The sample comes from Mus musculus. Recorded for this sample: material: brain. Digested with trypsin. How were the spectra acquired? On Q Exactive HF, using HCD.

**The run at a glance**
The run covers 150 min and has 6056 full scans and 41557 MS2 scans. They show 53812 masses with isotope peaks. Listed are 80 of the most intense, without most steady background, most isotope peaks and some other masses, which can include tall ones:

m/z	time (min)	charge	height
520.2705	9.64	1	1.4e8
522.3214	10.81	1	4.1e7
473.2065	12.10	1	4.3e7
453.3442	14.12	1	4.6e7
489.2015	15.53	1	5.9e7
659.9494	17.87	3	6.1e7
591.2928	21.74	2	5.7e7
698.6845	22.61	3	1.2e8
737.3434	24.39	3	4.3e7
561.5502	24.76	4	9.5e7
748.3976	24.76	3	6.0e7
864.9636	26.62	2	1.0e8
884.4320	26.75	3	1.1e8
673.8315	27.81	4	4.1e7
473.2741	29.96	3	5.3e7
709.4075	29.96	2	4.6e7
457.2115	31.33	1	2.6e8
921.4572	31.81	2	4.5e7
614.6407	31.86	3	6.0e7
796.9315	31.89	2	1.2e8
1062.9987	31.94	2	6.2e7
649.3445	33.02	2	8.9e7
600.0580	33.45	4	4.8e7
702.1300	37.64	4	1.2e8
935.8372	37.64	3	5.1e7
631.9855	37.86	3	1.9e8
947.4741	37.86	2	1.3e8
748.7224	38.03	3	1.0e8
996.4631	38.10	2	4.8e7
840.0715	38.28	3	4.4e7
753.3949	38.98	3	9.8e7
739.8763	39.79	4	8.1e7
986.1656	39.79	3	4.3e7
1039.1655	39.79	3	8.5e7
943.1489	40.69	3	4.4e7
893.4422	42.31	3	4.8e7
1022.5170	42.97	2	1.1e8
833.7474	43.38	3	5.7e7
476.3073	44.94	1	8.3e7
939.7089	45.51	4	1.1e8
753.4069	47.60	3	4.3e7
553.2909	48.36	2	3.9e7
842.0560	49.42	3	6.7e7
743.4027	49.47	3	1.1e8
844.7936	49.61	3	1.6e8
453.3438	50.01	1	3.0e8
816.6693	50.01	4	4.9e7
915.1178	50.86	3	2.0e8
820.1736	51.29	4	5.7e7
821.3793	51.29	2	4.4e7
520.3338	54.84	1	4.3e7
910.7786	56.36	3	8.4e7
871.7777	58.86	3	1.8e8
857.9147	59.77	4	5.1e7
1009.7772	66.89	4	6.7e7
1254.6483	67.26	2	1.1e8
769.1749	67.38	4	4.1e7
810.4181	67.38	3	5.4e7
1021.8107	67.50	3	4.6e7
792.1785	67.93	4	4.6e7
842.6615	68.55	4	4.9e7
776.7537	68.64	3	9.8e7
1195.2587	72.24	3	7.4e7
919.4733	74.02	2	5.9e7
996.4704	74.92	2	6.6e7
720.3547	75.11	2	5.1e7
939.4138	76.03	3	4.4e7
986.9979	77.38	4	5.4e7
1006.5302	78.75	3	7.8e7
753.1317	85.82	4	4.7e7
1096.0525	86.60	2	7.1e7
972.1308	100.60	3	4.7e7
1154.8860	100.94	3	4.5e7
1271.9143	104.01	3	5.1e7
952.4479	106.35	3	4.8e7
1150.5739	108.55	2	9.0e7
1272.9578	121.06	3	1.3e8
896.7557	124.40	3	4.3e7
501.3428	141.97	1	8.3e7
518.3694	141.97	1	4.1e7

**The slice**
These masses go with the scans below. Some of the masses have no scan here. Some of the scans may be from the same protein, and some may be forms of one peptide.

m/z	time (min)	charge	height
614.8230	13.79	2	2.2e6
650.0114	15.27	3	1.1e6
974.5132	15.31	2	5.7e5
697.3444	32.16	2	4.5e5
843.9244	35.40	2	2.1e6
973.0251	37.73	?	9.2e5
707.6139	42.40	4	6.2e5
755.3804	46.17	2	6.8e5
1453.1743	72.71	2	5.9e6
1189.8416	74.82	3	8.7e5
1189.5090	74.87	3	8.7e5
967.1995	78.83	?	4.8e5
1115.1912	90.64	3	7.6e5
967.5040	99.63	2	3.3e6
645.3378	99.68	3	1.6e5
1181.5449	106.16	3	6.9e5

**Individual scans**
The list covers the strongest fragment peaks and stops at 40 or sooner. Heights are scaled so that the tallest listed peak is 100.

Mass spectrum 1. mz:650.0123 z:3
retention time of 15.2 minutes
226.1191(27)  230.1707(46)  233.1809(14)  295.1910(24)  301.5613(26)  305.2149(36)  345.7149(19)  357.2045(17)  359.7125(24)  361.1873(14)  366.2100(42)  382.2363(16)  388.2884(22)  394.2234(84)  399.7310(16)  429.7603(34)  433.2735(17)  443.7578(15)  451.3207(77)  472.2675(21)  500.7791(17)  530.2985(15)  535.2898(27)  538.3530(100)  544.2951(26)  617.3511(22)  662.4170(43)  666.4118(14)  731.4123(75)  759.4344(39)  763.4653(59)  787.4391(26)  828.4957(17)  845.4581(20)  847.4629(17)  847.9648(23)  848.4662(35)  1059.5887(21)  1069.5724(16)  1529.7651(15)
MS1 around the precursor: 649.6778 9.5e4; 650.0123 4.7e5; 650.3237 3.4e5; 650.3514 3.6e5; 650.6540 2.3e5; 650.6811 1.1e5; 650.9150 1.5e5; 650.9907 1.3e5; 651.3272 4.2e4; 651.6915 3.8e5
Shortlist:
1. [+304.2071]-QRES[+79.9663]VGGSPQSK[+304.2071] | high, 99%
What each peak is: y1 451.3207, y2 538.3530, y3 666.4118, y4 763.4653, y4²⁺ 382.2363, b1 433.2735, b2²⁺ 295.1910, b3²⁺ 359.7125, b4-H3PO4 787.4391, b4-H3PO4²⁺ 394.2234, b5-H3PO4²⁺ 443.7578, b6-H3PO4²⁺ 472.2675, b7-H3PO4²⁺ 500.7791, b8-H3PO4²⁺ 544.2951, prec-H3PO4³⁺ 617.3511, int PQ 226.1191, cleaved tag 305.2149

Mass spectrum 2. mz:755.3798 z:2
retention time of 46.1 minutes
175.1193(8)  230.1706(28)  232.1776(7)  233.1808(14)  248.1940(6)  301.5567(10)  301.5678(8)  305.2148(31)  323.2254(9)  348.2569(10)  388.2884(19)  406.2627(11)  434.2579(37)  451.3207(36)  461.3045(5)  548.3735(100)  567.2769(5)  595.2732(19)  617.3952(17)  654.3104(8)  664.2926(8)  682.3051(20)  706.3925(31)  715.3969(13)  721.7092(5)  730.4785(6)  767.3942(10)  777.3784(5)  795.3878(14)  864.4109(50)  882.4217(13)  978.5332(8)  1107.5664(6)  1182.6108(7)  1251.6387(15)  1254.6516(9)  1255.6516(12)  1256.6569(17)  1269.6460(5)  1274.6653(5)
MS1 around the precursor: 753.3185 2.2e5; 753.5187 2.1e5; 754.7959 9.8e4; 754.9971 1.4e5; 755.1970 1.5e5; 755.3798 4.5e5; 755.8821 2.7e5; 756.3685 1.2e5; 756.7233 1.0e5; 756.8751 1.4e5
Shortlist:
1. [+304.2071]-EC[+58.0055]SLS[+79.9663]PK[+304.2071] | fairly high, 90%
What each peak is: y1 451.3207, y2 548.3735, b1 434.2579, b2 595.2732, b3 682.3051, b4 795.3878, y3-H3PO4 617.3952, y4-H3PO4 730.4785, y6-H3PO4 978.5332, b3-H2O 664.2926, b4-H2O 777.3784, b5-H3PO4 864.4109, a1 406.2627, a2 567.2769, a3 654.3104, a4 767.3942, prec-H3PO4²⁺ 706.3925, cleaved tag 305.2148

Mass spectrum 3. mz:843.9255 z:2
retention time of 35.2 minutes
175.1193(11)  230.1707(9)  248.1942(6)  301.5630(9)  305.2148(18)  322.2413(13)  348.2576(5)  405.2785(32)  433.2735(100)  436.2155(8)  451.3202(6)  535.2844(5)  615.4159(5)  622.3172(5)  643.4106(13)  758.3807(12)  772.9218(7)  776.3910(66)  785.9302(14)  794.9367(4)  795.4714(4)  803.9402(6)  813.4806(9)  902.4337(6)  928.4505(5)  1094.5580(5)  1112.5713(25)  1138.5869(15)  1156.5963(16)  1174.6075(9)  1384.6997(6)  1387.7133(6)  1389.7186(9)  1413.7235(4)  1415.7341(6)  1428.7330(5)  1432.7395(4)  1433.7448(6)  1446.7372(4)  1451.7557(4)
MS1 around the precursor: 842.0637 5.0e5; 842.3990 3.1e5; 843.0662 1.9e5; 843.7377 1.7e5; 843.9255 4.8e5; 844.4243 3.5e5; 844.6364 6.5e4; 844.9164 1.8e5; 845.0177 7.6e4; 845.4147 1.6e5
Shortlist:
1. [+304.2071]-QPLTS[+79.9663]PGSVSSSR | fairly high, 95%
2. [+304.2071]-QPLT[+79.9663]SPGSVSSSR | very low, 5%
What each peak is (best match): y1 175.1193, y4 436.2155, y5 535.2844, y6 622.3172, y8 776.3910, b1 433.2735, b3 643.4106, y8-H2O 758.3807, y12-H3PO4 1156.5963, b5-H3PO4 813.4806, a1 405.2785, a3 615.4159, prec-H3PO4²⁺ 794.9367, cleaved tag 305.2148

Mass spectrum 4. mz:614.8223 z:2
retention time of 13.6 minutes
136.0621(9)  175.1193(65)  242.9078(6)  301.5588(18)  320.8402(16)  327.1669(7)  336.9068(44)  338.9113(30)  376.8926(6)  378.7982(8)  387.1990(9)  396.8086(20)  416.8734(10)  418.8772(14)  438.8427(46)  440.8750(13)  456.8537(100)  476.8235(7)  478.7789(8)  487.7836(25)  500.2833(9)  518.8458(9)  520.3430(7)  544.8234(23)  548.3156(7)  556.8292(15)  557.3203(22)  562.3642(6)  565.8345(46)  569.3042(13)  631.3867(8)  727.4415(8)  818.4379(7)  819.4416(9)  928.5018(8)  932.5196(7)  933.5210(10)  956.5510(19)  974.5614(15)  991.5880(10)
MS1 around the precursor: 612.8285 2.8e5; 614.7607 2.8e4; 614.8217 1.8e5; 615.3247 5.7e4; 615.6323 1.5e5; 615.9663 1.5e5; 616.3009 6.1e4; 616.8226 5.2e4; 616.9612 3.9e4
Shortlist:
1. [+304.2071]-TRS[+79.9663]LPDR | high, 98%
What each peak is: y1 175.1193, y3 387.1990, y4 500.2833, b2 562.3642, y5-H3PO4 569.3042, b3-H3PO4 631.3867, b6-H3PO4 956.5510, b6-H3PO4²⁺ 478.7789, prec-H3PO4²⁺ 565.8345

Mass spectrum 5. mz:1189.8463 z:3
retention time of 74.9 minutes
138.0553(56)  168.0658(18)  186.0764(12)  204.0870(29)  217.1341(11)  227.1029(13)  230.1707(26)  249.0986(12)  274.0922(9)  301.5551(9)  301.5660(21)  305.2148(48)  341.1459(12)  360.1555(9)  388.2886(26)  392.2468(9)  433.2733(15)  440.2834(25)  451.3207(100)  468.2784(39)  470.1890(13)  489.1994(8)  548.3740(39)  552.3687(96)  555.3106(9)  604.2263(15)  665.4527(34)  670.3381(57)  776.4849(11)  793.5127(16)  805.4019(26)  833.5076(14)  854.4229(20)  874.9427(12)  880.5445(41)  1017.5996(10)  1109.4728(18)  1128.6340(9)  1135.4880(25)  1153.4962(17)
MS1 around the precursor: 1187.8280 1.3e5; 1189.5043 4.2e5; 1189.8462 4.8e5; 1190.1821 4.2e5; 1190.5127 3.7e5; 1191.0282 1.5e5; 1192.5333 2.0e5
Shortlist:
1. [+304.2071]-YSDTT[+79.9663]DS[+79.9663]DPENEPFDEDQHSQITK[+304.2071] via the M+1 peak | low, 55%
2. [+304.2071]-YSDT[+79.9663]TDS[+79.9663]DPENEPFDEDQHSQITK[+304.2071] via the M+1 peak | very low, 30%
3. anything else | very low, 15%
What each peak is (best match): y1 451.3207, y2 552.3687, y3 665.4527, y4 793.5127, y5 880.5445, y6 1017.5996, y12²⁺ 874.9427, b1 468.2784, b2 555.3106, b3 670.3381, y4-NH3 776.4849, y7-NH3 1128.6340, b5-H3PO4 854.4229, a1 440.2834, int PE 227.1029, int PEN 341.1459, int PFD 360.1555, int PENE 470.1890, int EPFD 489.1994, int PFDED 604.2263, cleaved tag 305.2148

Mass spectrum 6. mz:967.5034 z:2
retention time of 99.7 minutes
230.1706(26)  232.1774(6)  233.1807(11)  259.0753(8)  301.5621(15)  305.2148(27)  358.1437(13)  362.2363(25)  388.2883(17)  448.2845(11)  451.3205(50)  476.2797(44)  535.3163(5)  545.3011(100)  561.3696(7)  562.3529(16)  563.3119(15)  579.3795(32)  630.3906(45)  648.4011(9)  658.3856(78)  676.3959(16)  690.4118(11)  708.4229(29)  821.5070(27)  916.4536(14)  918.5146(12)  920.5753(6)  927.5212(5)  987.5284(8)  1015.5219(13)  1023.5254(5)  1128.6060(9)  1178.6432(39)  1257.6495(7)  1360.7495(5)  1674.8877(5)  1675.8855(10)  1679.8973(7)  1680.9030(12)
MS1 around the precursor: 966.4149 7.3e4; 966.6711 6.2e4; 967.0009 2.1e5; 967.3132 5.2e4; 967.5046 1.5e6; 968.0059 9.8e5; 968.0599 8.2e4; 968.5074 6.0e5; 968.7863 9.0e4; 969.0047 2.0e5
Shortlist:
1. [+304.2071]-GNS[+79.9663]LPC[+58.0055]VLEQK[+304.2071] | fairly high, 90%
What each peak is: y1 451.3205, y2 579.3795, y3 708.4229, y4 821.5070, y5 920.5753, y7 1178.6432, b1 362.2363, b2 476.2797, y2-H2O 561.3696, y2-NH3 562.3529, y3-H2O 690.4118, y9-H3PO4 1360.7495, b3-H3PO4 545.3011, b4-H3PO4 658.3856, b6-H3PO4 916.4536, b7-H3PO4 1015.5219, b8-H3PO4 1128.6060, b9-H3PO4 1257.6495, a2 448.2845, prec-H3PO4²⁺ 918.5146, int PC[+58.0055] 259.0753, int PC[+58.0055]V 358.1437, cleaved tag 305.2148

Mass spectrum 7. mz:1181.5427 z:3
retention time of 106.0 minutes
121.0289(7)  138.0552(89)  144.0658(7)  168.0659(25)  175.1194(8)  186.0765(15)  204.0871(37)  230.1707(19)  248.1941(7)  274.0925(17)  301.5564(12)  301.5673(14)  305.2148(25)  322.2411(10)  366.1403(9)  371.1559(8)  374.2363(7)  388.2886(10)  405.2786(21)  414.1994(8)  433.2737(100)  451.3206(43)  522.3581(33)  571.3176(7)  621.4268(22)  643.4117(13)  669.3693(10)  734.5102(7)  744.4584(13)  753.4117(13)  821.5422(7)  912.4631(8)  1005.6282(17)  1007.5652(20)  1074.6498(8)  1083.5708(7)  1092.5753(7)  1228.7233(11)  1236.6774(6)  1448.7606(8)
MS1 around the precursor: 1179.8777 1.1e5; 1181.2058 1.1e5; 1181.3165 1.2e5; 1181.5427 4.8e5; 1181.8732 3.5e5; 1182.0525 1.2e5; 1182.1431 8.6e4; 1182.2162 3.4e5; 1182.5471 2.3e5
Shortlist:
1. [+304.2071]-QPLTS[+79.9663]PGSVSS[+79.9663]S[+79.9663]RDSSVPGS[+79.9663]PSSIVAK[+304.2071] | very low, 25%
2. [+304.2071]-QPLTS[+79.9663]PGSVS[+79.9663]S[+79.9663]SRDSSVPGS[+79.9663]PSSIVAK[+304.2071] | very low, 25%
3. [+304.2071]-QPLTS[+79.9663]PGSVS[+79.9663]SS[+79.9663]RDSSVPGS[+79.9663]PSSIVAK[+304.2071] | very low, 25%
4. anything else | very low, 25%
What each peak is (best match): y1 451.3206, y2 522.3581, y3 621.4268, y4 734.5102, y5 821.5422, y7 1005.6282, b1 433.2737, b3 643.4117, b4 744.4584, y8-H3PO4 1074.6498, y10-H3PO4 1228.7233, a1 405.2786, cleaved tag 305.2148

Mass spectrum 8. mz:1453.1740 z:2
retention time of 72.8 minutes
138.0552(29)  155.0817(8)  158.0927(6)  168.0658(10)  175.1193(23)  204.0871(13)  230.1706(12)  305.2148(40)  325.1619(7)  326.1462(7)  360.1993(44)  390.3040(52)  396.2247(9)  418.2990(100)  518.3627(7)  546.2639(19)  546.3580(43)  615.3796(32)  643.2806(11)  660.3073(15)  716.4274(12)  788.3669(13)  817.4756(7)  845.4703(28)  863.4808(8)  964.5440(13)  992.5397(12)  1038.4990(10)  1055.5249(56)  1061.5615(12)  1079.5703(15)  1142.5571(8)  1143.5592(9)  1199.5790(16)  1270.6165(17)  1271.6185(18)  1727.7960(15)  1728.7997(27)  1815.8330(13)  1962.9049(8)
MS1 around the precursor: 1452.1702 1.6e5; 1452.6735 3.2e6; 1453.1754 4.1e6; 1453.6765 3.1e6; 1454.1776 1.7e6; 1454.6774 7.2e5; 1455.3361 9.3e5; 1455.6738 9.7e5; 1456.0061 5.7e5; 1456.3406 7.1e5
Shortlist:
1. [+304.2071]-LQSTEFS[+79.9663]PSGSEAGSPGLQNGEGQR via the M+1 peak | low, 55%
2. [+304.2071]-LQS[+79.9663]TEFSPSGSEAGSPGLQNGEGQR via the M+1 peak | very low, 30%
3. [+304.2071]-LQST[+79.9663]EFSPSGSEAGSPGLQNGEGQR via the M+1 peak | very low, 10%
What each peak is (best match): y1 175.1193, y3 360.1993, y5 546.2639, y6 660.3073, y7 788.3669, y10 1055.5249, y11 1142.5571, y12 1199.5790, y13 1270.6165, y18 1727.7960, b1 418.2990, b2 546.3580, b5 863.4808, y1-NH3 158.0927, y6-NH3 643.2806, y10-NH3 1038.4990, b3-H2O 615.3796, b4-H2O 716.4274, b5-H2O 845.4703, b6-H2O 992.5397, b7-H3PO4 1079.5703, a1 390.3040, a2 518.3627, int PG 155.0817, int PGLQ 396.2247, cleaved tag 305.2148, y11 13C 1143.5592, y13 13C 1271.6185, y18 13C 1728.7997

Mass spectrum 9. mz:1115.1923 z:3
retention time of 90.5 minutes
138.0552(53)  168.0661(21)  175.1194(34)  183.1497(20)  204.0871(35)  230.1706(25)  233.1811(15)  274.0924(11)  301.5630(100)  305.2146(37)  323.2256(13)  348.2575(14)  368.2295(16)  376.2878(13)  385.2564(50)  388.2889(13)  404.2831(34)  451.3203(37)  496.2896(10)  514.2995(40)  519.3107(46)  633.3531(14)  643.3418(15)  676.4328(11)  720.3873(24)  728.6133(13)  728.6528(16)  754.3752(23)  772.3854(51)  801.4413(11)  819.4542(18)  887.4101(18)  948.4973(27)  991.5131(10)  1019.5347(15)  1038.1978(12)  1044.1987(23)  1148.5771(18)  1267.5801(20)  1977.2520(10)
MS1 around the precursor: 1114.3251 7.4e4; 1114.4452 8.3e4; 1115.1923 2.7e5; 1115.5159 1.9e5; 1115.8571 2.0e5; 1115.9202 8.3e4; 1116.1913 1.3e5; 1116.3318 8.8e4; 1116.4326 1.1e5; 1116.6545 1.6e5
Shortlist:
1. [+304.2071]-VDNSVEAEVNSK[+304.2071]S[+79.9663]S[+79.9663]LEDEEEPIR | very low, 35%
2. [+304.2071]-VDNSVEAEVNS[+79.9663]K[+304.2071]SS[+79.9663]LEDEEEPIR | very low, 35%
3. [+304.2071]-VDNSVEAEVNS[+79.9663]K[+304.2071]S[+79.9663]SLEDEEEPIR | very low, 30%
What each peak is (best match): y1 175.1194, y3 385.2564, y4 514.2995, y5 643.3418, y6 772.3854, y7 887.4101, b1 404.2831, b2 519.3107, b3 633.3531, b4 720.3873, b5 819.4542, b6 948.4973, b7 1019.5347, b8 1148.5771, y3-NH3 368.2295, y4-H2O 496.2896, y6-H2O 754.3752, b5-H2O 801.4413, a1 376.2878, cleaved tag 305.2146

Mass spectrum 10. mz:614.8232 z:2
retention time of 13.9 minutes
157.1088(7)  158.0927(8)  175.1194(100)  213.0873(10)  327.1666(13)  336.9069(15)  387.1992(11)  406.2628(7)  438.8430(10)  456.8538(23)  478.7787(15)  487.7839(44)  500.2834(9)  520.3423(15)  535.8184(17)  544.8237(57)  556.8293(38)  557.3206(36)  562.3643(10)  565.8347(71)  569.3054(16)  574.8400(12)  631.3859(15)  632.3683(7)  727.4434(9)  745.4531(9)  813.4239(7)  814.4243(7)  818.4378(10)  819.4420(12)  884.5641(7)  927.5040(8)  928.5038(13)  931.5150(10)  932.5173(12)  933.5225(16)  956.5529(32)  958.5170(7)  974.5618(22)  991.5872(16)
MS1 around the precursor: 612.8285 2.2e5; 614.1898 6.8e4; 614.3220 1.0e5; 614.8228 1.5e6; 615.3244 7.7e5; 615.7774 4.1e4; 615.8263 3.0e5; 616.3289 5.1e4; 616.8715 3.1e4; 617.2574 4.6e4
Same precursor as scan 4 and at about the same time. The peaks in common include that scan's b2, y1, y3 and y4.
Shortlist:
1. [+304.2071]-TRS[+79.9663]LPDR | high, 99%
What each peak is: y1 175.1194, y3 387.1992, y4 500.2834, b1 406.2628, b2 562.3643, y1-H2O 157.1088, y1-NH3 158.0927, y5-H3PO4 569.3054, b3-H3PO4 631.3859, b6-H3PO4 956.5529, b6-H3PO4²⁺ 478.7787, prec-H3PO4²⁺ 565.8347

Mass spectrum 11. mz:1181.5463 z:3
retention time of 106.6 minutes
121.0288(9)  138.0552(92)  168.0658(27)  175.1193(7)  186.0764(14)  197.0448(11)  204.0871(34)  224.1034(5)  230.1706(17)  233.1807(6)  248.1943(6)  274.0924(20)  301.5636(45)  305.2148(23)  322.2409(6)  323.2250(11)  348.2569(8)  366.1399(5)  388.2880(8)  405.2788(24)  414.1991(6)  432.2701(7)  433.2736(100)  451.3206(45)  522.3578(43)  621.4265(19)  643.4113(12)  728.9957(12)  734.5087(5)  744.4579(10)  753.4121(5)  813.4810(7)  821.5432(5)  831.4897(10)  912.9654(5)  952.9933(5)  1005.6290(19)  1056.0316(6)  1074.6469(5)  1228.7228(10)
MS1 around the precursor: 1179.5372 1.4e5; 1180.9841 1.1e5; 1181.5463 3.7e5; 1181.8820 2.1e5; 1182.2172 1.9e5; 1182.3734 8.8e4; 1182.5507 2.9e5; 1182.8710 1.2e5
Shortlist:
1. [+304.2071]-QPLTSPGS[+79.9663]VSS[+79.9663]S[+79.9663]RDSSVPGS[+79.9663]PSSIVAK[+304.2071] | very low, 25%
2. [+304.2071]-QPLTSPGS[+79.9663]VS[+79.9663]S[+79.9663]SRDSSVPGS[+79.9663]PSSIVAK[+304.2071] | very low, 20%
3. [+304.2071]-QPLTSPGS[+79.9663]VS[+79.9663]SS[+79.9663]RDSSVPGS[+79.9663]PSSIVAK[+304.2071] | very low, 20%
4. [+304.2071]-QPLTSPGSVS[+79.9663]S[+79.9663]S[+79.9663]RDSSVPGS[+79.9663]PSSIVAK[+304.2071] | very low, 10%
5. anything else | very low, 25%
What each peak is (best match): y1 451.3206, y2 522.3578, y3 621.4265, y4 734.5087, y5 821.5432, y7 1005.6290, b1 433.2736, b3 643.4113, b4 744.4579, b5 831.4897, y8-H3PO4 1074.6469, y10-H3PO4 1228.7228, b5-H2O 813.4810, a1 405.2788, cleaved tag 305.2148

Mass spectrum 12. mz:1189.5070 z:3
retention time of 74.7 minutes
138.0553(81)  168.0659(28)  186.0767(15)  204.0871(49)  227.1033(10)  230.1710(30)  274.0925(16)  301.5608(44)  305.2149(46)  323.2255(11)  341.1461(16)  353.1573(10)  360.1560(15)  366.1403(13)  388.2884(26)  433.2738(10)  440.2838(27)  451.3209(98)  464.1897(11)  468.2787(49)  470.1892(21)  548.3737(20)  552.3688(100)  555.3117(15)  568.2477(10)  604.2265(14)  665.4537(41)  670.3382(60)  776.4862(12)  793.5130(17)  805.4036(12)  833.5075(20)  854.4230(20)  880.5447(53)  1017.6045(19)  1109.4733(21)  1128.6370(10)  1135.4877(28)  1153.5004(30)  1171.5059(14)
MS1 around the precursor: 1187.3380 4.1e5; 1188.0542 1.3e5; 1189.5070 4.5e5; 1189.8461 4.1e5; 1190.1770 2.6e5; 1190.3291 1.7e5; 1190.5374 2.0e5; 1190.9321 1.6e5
Shortlist:
1. [+304.2071]-YSDTT[+79.9663]DS[+79.9663]DPENEPFDEDQHSQITK[+304.2071] | low, 55%
2. [+304.2071]-YSDT[+79.9663]TDS[+79.9663]DPENEPFDEDQHSQITK[+304.2071] | very low, 30%
3. anything else | very low, 15%
What each peak is (best match): y1 451.3209, y2 552.3688, y3 665.4537, y4 793.5130, y5 880.5447, y6 1017.6045, b1 468.2787, b2 555.3117, b3 670.3382, y4-NH3 776.4862, y7-NH3 1128.6370, b5-H3PO4 854.4230, a1 440.2838, int PE 227.1033, int PEN 341.1461, int QHS 353.1573, int PFD 360.1560, int PENE 470.1892, int PFDED 604.2265, cleaved tag 305.2149

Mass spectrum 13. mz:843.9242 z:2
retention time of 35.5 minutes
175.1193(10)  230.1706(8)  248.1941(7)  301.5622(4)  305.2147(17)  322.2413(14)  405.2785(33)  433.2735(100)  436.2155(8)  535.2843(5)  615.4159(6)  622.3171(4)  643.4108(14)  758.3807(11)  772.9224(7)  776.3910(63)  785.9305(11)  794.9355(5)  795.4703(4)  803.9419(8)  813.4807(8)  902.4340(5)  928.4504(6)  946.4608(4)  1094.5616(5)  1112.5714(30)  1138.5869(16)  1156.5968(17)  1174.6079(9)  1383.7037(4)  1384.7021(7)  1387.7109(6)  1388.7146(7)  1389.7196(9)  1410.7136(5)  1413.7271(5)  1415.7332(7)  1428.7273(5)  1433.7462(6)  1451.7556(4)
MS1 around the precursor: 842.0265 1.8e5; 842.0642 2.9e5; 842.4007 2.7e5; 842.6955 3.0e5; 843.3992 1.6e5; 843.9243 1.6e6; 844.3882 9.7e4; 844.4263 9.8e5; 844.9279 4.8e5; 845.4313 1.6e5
Same precursor as scan 3 and at about the same time. Shared peaks include that scan's b1, b3, y1, y4, y5, y6 and y8.
Shortlist:
1. [+304.2071]-QPLTS[+79.9663]PGSVSSSR | fairly high, 90%
2. [+304.2071]-QPLT[+79.9663]SPGSVSSSR | very low, 5%
What each peak is (best match): y1 175.1193, y4 436.2155, y5 535.2843, y6 622.3171, y8 776.3910, b1 433.2735, b3 643.4108, y8-H2O 758.3807, y10-H3PO4 946.4608, y12-H3PO4 1156.5968, b5-H3PO4 813.4807, a1 405.2785, a3 615.4159, prec-H3PO4²⁺ 794.9355, cleaved tag 305.2147

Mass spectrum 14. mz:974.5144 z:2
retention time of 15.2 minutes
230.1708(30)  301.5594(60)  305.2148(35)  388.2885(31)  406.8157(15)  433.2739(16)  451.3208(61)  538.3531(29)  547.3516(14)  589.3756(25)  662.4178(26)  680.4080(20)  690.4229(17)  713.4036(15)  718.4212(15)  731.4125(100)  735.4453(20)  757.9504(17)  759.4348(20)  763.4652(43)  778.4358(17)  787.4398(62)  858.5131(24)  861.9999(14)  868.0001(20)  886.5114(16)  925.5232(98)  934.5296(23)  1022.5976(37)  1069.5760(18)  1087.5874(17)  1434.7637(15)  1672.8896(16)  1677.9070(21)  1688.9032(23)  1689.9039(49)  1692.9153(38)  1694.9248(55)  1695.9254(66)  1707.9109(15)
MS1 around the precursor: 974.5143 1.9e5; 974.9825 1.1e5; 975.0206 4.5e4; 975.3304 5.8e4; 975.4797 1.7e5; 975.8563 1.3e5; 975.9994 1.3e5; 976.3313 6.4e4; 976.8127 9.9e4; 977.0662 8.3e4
Same neutral mass as scan 1, at another charge and at about the same time. A modification may sit on another residue here, which would move the fragments between the two sites. The peaks in common include scan 1's b1, y1, y2 and y4.
Shortlist:
1. [+304.2071]-QRESVGGS[+79.9663]PQSK[+304.2071] | low, 55%
2. [+304.2071]-QRES[+79.9663]VGGSPQSK[+304.2071] | low, 40%
What each peak is (best match): y1 451.3208, y2 538.3531, y4 763.4652, b1 433.2739, b2 589.3756, b3 718.4212, b4-H2O 787.4398, b5-H2O 886.5114, b8-H3PO4 1087.5874, a3 690.4229, prec-H3PO4²⁺ 925.5232, cleaved tag 305.2148

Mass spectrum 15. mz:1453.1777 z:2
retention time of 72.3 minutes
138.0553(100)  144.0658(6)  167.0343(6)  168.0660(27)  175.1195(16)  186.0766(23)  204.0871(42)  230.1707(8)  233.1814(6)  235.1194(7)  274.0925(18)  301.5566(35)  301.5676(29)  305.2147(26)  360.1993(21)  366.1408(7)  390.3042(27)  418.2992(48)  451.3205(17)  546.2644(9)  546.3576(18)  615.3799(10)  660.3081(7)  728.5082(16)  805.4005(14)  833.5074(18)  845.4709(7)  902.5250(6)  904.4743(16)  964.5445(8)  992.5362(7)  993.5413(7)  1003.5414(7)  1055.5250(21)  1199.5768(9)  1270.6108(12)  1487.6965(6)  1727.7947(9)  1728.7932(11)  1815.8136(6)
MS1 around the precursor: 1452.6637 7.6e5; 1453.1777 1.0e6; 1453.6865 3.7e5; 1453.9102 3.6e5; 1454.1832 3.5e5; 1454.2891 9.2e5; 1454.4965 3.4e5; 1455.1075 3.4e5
Shortlist:
1. [+304.2071]-LQS[+79.9663]TEFSPSGSEAGSPGLQNGEGQR via the M+1 peak | medium, 80%
2. [+304.2071]-LQST[+79.9663]EFSPSGSEAGSPGLQNGEGQR via the M+1 peak | very low, 15%
What each peak is (best match): y1 175.1195, y3 360.1993, y5 546.2644, y6 660.3081, y10 1055.5250, y12 1199.5768, y13 1270.6108, y18 1727.7947, b1 418.2992, b2 546.3576, b3-H3PO4 615.3799, b5-H3PO4 845.4709, b6-H3PO4 992.5362, a1 390.3042, cleaved tag 305.2147, b6-H3PO4 13C 993.5413, y18 13C 1728.7932

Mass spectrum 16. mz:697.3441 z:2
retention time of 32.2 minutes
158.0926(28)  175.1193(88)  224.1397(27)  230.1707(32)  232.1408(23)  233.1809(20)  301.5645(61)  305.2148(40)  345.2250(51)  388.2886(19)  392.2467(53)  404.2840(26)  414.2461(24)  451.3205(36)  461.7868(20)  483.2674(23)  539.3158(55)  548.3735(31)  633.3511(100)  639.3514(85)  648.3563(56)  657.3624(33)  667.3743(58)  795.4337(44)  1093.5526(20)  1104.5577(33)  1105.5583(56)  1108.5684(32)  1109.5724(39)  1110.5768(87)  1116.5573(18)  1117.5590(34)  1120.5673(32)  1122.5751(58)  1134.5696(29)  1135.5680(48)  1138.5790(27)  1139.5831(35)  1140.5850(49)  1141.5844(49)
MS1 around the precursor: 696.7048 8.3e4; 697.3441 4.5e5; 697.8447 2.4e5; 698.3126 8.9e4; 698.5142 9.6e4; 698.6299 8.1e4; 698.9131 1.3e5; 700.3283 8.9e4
Shortlist:
1. [+304.2071]-SFQQSS[+79.9663]LGR | fairly high, 95%
What each peak is: y1 175.1193, y2 232.1408, y3 345.2250, b1 392.2467, b2 539.3158, b3 667.3743, b4 795.4337, y1-NH3 158.0926, y4-H3PO4 414.2461, prec-H3PO4²⁺ 648.3563, cleaved tag 305.2148

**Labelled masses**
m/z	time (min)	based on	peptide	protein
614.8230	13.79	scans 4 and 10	[+304.2071]-TRS[+79.9663]LPDR	Dmtn
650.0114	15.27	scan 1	[+304.2071]-QRES[+79.9663]VGGSPQSK[+304.2071]	Dmtn
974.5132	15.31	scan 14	[+304.2071]-QRESVGGS[+79.9663]PQSK[+304.2071] (site uncertain)	Dmtn
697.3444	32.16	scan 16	[+304.2071]-SFQQSS[+79.9663]LGR	Matr3
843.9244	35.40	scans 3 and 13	[+304.2071]-QPLTS[+79.9663]PGSVSSSR (site uncertain)	Dmtn
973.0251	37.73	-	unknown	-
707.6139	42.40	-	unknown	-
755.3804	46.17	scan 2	[+304.2071]-EC[+58.0055]SLS[+79.9663]PK[+304.2071]	Dmtn
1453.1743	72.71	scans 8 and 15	[+304.2071]-LQS[+79.9663]TEFSPSGSEAGSPGLQNGEGQR via the M+1 peak (site uncertain)	Dmtn
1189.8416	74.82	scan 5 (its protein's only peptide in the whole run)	[+304.2071]-YSDTT[+79.9663]DS[+79.9663]DPENEPFDEDQHSQITK[+304.2071] via the M+1 peak (site uncertain)	Pten (rests on one peptide)
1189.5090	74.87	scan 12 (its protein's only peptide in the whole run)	[+304.2071]-YSDTT[+79.9663]DS[+79.9663]DPENEPFDEDQHSQITK[+304.2071] (site uncertain)	Pten (rests on one peptide)
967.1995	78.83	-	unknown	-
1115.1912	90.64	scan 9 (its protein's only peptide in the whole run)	[+304.2071]-VDNSVEAEVNSK[+304.2071]S[+79.9663]S[+79.9663]LEDEEEPIR (site uncertain)	Gprasp1 (rests on one peptide)
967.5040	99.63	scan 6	[+304.2071]-GNS[+79.9663]LPC[+58.0055]VLEQK[+304.2071]	Dmtn
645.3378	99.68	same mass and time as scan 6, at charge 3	[+304.2071]-GNS[+79.9663]LPC[+58.0055]VLEQK[+304.2071]	Dmtn
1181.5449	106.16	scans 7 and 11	[+304.2071]-QPLTS[+79.9663]PGSVSS[+79.9663]S[+79.9663]RDSSVPGS[+79.9663]PSSIVAK[+304.2071] (only a guess)	Dmtn, if the peptide is right

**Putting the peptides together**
- Scans 1, 2, 3, 4, 6, 8, 10, 13, 14 and 15: 6 peptides of Dematin (Dmtn, Q9WV69). These scans cover residues 7-19, 83-89, 149-160, 267-273, 301-325 and 331-341 of its 405 residues. Scans 7 and 11 may belong here too.